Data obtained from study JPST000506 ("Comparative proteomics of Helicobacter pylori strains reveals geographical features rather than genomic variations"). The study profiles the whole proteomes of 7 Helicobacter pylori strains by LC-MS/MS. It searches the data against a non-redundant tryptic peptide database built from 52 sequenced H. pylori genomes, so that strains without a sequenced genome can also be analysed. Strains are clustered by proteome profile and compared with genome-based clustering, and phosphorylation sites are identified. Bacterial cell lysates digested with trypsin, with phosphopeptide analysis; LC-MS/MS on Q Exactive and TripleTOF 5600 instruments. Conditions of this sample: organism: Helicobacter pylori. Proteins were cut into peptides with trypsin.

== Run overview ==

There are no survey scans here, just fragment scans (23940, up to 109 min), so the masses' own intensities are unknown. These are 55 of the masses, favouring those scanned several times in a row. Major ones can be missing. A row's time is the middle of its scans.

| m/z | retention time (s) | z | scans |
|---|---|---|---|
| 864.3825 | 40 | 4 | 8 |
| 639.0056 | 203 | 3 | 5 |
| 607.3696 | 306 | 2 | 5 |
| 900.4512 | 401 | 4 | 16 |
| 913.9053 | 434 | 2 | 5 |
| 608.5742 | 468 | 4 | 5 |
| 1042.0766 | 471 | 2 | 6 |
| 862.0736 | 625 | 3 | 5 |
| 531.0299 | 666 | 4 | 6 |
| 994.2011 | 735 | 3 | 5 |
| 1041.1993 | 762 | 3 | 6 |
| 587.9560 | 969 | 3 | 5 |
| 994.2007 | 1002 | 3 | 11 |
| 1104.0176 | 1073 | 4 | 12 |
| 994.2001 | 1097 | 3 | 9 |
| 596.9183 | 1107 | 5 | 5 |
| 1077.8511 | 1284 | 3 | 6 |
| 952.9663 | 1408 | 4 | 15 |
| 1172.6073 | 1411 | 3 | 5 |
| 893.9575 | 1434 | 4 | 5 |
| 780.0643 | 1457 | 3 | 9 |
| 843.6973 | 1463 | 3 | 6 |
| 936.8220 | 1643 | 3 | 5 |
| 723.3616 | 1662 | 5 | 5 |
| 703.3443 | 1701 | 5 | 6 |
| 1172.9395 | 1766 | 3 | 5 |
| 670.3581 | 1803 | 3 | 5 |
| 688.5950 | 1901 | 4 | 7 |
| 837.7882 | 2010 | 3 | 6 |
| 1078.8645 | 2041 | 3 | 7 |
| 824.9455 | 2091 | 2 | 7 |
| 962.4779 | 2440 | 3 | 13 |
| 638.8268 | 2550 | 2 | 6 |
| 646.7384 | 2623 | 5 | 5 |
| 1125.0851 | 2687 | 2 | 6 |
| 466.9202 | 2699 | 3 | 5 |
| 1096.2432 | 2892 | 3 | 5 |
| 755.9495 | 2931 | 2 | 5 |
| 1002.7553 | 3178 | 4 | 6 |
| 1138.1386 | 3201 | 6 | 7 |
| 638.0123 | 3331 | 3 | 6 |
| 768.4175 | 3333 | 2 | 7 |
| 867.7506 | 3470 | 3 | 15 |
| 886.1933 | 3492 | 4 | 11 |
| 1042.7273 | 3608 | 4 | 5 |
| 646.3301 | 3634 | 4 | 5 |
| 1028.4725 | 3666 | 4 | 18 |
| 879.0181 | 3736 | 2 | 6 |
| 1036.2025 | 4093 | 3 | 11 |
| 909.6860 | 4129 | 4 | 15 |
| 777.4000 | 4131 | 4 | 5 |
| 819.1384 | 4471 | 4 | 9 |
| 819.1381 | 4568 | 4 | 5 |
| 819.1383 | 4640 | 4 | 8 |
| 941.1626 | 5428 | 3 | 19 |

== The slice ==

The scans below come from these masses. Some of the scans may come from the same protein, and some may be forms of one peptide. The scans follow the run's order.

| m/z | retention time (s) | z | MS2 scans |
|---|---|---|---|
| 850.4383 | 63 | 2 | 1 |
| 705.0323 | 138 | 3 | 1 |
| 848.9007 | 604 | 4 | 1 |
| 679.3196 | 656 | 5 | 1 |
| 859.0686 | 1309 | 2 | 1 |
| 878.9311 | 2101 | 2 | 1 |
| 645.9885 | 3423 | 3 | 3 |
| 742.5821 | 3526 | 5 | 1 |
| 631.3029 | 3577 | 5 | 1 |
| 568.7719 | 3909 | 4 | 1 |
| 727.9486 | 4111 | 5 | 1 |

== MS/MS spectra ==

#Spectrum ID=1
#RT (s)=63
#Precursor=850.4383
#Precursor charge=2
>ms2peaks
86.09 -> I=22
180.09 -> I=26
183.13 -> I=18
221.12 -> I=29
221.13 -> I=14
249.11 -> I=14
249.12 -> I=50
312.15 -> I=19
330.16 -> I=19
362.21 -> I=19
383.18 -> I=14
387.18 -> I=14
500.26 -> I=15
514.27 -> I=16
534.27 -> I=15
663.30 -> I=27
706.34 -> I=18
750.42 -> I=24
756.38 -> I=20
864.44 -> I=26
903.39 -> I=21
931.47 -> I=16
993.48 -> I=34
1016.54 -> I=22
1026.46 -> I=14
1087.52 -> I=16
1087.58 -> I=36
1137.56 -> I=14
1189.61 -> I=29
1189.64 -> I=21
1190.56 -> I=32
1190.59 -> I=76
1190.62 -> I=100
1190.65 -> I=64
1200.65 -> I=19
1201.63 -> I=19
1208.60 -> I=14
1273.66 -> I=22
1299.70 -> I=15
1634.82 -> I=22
Identified fragments: 86.09 immonium L/I, 312.15 b3-H2O, 330.16 b3, 383.18 b4-H2O, 500.26 b5, 514.27 y4, 756.38 y6, 1016.54 y8, 1087.58 y9, 1200.65 y10, 1299.70 y11
Candidate sequences:
1. IDTAVLALFNQGYFK: 99%
From: Outer membrane protein assembly factor BamA (bamA, O25369)

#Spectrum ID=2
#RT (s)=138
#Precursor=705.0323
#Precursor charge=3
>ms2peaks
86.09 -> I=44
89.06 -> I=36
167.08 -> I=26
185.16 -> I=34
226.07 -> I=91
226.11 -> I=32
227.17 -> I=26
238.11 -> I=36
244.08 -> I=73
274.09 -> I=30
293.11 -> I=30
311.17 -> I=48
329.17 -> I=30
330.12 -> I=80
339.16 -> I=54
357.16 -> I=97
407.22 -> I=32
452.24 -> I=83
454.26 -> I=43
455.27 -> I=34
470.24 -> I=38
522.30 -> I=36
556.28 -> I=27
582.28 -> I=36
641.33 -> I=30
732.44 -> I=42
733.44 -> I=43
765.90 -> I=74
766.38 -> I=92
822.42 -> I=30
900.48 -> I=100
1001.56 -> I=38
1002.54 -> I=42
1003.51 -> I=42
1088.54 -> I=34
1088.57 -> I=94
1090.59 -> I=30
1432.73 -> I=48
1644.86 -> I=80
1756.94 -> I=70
Identified fragments: 86.09 immonium L/I, 226.07 b2-H2O, 244.08 b2, 329.17 a3, 339.16 b3-H2O, 357.16 b3, 452.24 b4-H2O, 454.26 y3, 470.24 b4, 765.90 y13 2+, 822.42 y14 2+, 900.48 y7, 1001.56 y8, 1088.57 y9, 1756.94 y15
Candidate sequences:
1. ENIIIVDDLSTGFLEH(+57.02)IK: 20%
2. ENIIIVDDLSTGFLEH(+57.02)LK: 20%
From: UDP-glucose 4-epimerase (AM496_02940, A0ABD4B601), if the peptide is right

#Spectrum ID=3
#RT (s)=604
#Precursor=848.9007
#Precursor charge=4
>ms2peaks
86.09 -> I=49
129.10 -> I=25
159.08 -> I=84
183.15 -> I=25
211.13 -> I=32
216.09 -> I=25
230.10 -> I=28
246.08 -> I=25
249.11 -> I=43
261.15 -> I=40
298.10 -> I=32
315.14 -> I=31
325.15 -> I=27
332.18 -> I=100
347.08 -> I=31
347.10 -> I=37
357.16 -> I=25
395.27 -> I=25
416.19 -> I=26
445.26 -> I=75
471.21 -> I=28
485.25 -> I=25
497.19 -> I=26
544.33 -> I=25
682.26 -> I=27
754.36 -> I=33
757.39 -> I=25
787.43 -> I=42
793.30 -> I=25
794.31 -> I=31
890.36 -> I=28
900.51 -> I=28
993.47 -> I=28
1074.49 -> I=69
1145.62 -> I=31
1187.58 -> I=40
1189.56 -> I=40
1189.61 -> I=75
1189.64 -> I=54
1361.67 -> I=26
Identified fragments: 86.09 immonium L/I, 129.10 y1-H2O, 261.15 y2, 332.18 y3, 347.10 C(+57.02)GE internal, 416.19 WQT internal, 445.26 y4, 471.21 NLNE internal, 544.33 y5, 787.43 y7, 793.30 b7, 890.36 b8, 900.51 y8, 1074.49 b10, 1145.62 y10, 1187.58 b11
Candidate sequences:
1. GELC(+57.02)GEFPLAIWQTGSGTQTNMNLNEVIANK: 90%
From: Fumarate hydratase class II (fumC, Q9ZJQ9)

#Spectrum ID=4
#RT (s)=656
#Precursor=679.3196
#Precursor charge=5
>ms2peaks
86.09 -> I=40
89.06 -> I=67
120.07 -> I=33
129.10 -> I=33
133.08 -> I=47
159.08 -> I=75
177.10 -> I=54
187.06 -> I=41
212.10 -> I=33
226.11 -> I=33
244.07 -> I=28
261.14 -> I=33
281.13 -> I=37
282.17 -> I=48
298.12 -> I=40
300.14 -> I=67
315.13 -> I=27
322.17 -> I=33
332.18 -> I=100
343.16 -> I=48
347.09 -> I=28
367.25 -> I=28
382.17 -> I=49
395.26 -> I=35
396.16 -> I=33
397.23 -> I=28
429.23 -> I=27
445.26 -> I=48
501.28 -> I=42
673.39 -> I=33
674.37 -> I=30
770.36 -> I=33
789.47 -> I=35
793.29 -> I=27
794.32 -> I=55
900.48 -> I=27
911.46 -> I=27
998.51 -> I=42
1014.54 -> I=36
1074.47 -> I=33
The same neutral mass as scan 3, in a different charge state. The peaks in common include scan 3's b7, y2, y3 and y4.
Identified fragments: 86.09 immonium L/I, 129.10 y1-H2O, 187.06 b2, 261.14 y2, 300.14 b3, 332.18 y3, 445.26 y4, 673.39 y6, 770.36 y7-NH3, 793.29 b7, 900.48 y8, 1014.54 y9, 1074.47 b10
Candidate sequences:
1. GELC(+57.02)GEFPLAIWQTGSGTQTNMNLNEVIANK: 60%
From: Fumarate hydratase class II (fumC, Q9ZJQ9), if the peptide is right

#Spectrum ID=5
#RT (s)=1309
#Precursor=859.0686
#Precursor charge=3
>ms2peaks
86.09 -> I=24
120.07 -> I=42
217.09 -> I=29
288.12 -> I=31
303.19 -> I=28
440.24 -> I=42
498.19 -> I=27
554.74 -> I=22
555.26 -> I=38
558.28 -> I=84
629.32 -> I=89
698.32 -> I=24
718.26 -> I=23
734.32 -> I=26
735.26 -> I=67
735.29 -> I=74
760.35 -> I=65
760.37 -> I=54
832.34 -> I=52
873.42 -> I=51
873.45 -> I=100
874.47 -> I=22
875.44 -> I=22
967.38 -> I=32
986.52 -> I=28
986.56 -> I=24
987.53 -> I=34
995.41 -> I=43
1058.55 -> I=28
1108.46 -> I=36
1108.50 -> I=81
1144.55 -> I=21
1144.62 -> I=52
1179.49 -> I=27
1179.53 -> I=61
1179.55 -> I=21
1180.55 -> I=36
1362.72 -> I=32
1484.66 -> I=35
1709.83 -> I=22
Identified fragments: 303.19 y3, 718.26 b7-NH3, 734.32 y7, 735.29 b7, 832.34 b8, 995.41 b9, 1108.50 b10, 1179.53 b11
Candidate sequences:
1. FPDSSSNPYLAFAAILM(+15.99)AGM(+57.02)DGVK: 25%
2. FPDSSSNPYLAFAAILM(+15.99)AGMD(+57.02)GVK: 10%
From: Glutamine synthetase (glnA, P94845), if the peptide is right

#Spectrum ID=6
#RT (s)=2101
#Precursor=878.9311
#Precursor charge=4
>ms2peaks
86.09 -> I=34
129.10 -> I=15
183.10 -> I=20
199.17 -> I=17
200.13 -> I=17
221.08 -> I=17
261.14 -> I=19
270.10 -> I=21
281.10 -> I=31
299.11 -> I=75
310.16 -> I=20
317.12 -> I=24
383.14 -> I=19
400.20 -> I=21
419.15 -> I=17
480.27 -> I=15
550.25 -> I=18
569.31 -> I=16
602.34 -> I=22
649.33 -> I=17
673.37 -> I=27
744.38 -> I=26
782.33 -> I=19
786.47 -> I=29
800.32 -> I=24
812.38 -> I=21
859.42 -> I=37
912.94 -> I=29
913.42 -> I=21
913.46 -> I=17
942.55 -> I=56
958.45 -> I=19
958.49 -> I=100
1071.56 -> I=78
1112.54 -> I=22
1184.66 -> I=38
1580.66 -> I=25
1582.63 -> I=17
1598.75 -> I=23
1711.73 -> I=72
Identified fragments: 129.10 y1-H2O, 649.33 b11 2+, 673.37 y5, 913.46 y7-NH3, 1184.66 y10-NH3
Candidate sequences:
1. GINNPSFYLYKEDQLTGSQRALSQEE(+57.02)ILNK: 20%
2. (+57.02)-GINNPSFYLYKEDQLTGSQRALSQEEILNK: 5%
3. GINNPSFYLYKEDQLTGSQRALSQE(+57.02)EILNK: 5%
From: a variant or close relative of Cag pathogenicity island protein (cagA, Q8KZI6), if the peptide is right

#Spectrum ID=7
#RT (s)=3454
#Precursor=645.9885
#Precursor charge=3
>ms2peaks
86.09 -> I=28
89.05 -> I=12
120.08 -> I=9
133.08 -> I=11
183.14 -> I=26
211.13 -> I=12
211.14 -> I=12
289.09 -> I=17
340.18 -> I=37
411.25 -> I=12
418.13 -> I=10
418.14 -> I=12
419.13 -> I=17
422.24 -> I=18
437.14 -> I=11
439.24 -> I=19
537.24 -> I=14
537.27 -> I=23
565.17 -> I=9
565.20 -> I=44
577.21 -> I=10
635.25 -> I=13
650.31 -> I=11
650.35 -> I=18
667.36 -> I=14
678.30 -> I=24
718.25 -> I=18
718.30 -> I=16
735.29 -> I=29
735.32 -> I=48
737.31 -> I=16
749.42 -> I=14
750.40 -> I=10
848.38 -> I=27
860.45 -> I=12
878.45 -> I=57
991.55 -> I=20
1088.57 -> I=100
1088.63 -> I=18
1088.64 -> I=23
Identified fragments: 86.09 immonium L/I, 120.08 immonium F, 211.14 IP internal, 289.09 b2, 418.14 b3, 419.13 C(+57.02)EF-H2O internal, 422.24 y3, 437.14 C(+57.02)EF internal, 537.27 y4, 565.20 b4, 650.35 y5, 667.36 PLEVLD internal, 678.30 b5, 735.32 b6, 749.42 y6, 848.38 b7, 860.45 y7-H2O, 878.45 y7, 991.55 y8, 1088.63 y9
Candidate sequences:
1. (+57.02)-AC(+57.02)EFLGIPLEVLDFQK: 75%
From: tRNA-specific 2-thiouridylase MnmA (mnmA, Q9ZJQ0), if the peptide is right

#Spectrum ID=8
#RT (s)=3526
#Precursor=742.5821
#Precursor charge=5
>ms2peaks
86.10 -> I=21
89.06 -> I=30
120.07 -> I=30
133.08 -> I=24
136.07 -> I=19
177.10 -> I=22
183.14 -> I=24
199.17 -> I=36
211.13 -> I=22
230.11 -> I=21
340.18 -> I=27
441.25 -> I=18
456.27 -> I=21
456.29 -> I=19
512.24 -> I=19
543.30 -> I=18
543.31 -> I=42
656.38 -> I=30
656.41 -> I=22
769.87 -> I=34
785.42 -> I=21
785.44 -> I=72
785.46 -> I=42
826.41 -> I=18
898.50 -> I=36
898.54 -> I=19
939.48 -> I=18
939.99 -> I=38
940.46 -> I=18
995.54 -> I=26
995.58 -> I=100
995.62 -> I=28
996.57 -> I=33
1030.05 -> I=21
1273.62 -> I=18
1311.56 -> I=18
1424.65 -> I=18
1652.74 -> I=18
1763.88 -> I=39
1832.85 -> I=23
Identified fragments: 199.17 a2, 340.18 PIE internal, 441.25 y8-NH3 2+, 456.29 y4, 543.31 y5, 656.41 y6, 785.44 y7, 898.54 y8, 939.48 b16 2+, 939.99 b16 2+ isotope, 995.58 y9, 996.57 y9 isotope, 1030.05 y18 2+, 1763.88 b15
Candidate sequences:
1. LLAEAFDHFVEHQLINPTFVTQYPIEISPLAR: 80%
2. LLAEAFDHFVEHKLINPTFVTQYPIEISPLAR: 10%
From: Lysine--tRNA ligase (lysS, P56126), if the peptide is right

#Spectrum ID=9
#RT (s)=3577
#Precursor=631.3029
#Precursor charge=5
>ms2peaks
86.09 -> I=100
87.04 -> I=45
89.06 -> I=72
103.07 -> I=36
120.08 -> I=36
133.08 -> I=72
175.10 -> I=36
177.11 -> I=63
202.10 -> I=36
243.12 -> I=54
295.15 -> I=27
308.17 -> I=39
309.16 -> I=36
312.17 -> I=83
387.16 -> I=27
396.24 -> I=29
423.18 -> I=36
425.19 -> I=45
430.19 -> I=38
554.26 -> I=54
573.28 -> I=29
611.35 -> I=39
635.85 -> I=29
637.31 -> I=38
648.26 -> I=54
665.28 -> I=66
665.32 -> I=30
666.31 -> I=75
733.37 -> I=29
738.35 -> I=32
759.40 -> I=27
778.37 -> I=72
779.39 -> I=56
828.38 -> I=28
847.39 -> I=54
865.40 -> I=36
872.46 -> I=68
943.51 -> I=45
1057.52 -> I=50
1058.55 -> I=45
Identified fragments: 86.09 immonium L/I, 120.08 immonium F, 295.15 y2-NH3, 308.17 b2, 312.17 y2, 423.18 b3, 611.35 y5, 648.26 b5-NH3, 665.32 b5, 778.37 b6, 847.39 b7-H2O, 865.40 b7, 872.46 y7, 943.51 y8, 1057.52 y9
Candidate sequences:
1. (+57.02)-HIDNQISQESVDSMIEIVNANFSLVHR: 30%
2. H(+57.02)IDNQISQESVDSMIEIVNANFSLVHR: 10%
From: M3 family oligoendopeptidase (F7218_01730, A0A7K1NZH6), if the peptide is right

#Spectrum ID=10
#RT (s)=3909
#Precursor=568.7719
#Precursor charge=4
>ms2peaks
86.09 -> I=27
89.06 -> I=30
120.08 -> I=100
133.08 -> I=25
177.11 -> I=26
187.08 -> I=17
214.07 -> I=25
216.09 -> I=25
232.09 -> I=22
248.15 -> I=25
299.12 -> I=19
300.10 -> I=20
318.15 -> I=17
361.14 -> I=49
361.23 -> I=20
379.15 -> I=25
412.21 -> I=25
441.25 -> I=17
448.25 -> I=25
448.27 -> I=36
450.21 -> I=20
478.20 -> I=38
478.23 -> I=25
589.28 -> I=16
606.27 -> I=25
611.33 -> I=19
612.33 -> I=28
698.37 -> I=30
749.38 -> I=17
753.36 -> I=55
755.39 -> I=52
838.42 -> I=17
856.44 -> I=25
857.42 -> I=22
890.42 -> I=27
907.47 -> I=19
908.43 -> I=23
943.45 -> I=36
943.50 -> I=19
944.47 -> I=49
Identified fragments: 232.09 b2, 248.15 y2, 361.14 b3-H2O, 361.23 y3, 379.15 b3, 448.27 y4, 478.23 b4, 589.28 b5-NH3, 606.27 b5, 611.33 y5, 698.37 y6, 753.36 b6, 755.39 y7, 838.42 y8-H2O, 856.44 y8, 943.50 y9
Candidate sequences:
1. (+57.02)-SSFVQFLTNTFSTGSYSLTK: 75%
From: Cag pathogenicity island protein (cagA, Q8KZI6), if the peptide is right

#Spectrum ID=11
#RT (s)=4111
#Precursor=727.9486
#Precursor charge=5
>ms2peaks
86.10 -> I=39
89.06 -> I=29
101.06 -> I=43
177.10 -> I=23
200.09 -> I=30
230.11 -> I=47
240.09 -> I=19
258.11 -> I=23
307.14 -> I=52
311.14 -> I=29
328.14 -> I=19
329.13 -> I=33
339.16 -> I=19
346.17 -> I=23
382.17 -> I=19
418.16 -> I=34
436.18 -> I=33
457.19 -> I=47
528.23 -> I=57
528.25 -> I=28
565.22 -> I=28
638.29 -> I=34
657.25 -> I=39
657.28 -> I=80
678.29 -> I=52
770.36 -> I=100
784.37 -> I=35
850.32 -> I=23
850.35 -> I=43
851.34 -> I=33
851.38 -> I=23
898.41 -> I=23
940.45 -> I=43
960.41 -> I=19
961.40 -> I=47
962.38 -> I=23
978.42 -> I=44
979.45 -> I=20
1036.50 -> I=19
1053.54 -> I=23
Identified fragments: 86.10 immonium L/I, 307.14 y2, 382.17 b4-H2O, 418.16 y3-H2O, 436.18 y3, 565.22 y4, 678.29 y5, 850.35 y7, 940.45 b9, 960.41 y8-H2O, 961.40 y8-NH3, 978.42 y8, 1036.50 b10-NH3, 1053.54 b10
Candidate sequences:
1. AEAQAEILNLAKQVANNFHSIQGPIQGDLEEC(+57.02)K: 90%
From: Outer membrane protein (ECC12_04940, A0A438PSU6)

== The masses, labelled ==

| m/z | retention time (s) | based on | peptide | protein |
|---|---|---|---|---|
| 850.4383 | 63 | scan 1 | IDTAVLALFNQGYFK | bamA |
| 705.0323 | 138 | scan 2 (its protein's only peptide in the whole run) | ENIIIVDDLSTGFLEH(+57.02)IK (only a guess) | UDP-glucose 4-epimerase (A0ABD4B601), if the peptide is right (rests on one peptide) |
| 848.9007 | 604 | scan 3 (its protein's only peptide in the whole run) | GELC(+57.02)GEFPLAIWQTGSGTQTNMNLNEVIANK | fumC (rests on one peptide) |
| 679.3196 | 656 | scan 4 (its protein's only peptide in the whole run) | GELC(+57.02)GEFPLAIWQTGSGTQTNMNLNEVIANK (uncertain) | fumC, if the peptide is right (rests on one peptide) |
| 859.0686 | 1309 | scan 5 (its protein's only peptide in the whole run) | FPDSSSNPYLAFAAILM(+15.99)AGM(+57.02)DGVK (only a guess) | glnA, if the peptide is right (rests on one peptide) |
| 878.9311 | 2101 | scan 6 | GINNPSFYLYKEDQLTGSQRALSQEE(+57.02)ILNK (only a guess) | a variant or close relative of cagA, if the peptide is right |
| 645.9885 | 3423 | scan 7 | (+57.02)-AC(+57.02)EFLGIPLEVLDFQK (uncertain) | mnmA, if the peptide is right |
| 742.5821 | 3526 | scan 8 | LLAEAFDHFVEHQLINPTFVTQYPIEISPLAR (uncertain) | lysS, if the peptide is right |
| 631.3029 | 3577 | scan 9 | (+57.02)-HIDNQISQESVDSMIEIVNANFSLVHR (only a guess) | M3 family oligoendopeptidase (A0A7K1NZH6), if the peptide is right |
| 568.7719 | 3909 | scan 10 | (+57.02)-SSFVQFLTNTFSTGSYSLTK (uncertain) | cagA, if the peptide is right |
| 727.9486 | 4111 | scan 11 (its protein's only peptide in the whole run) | AEAQAEILNLAKQVANNFHSIQGPIQGDLEEC(+57.02)K | Outer membrane protein (A0A438PSU6) (rests on one peptide) |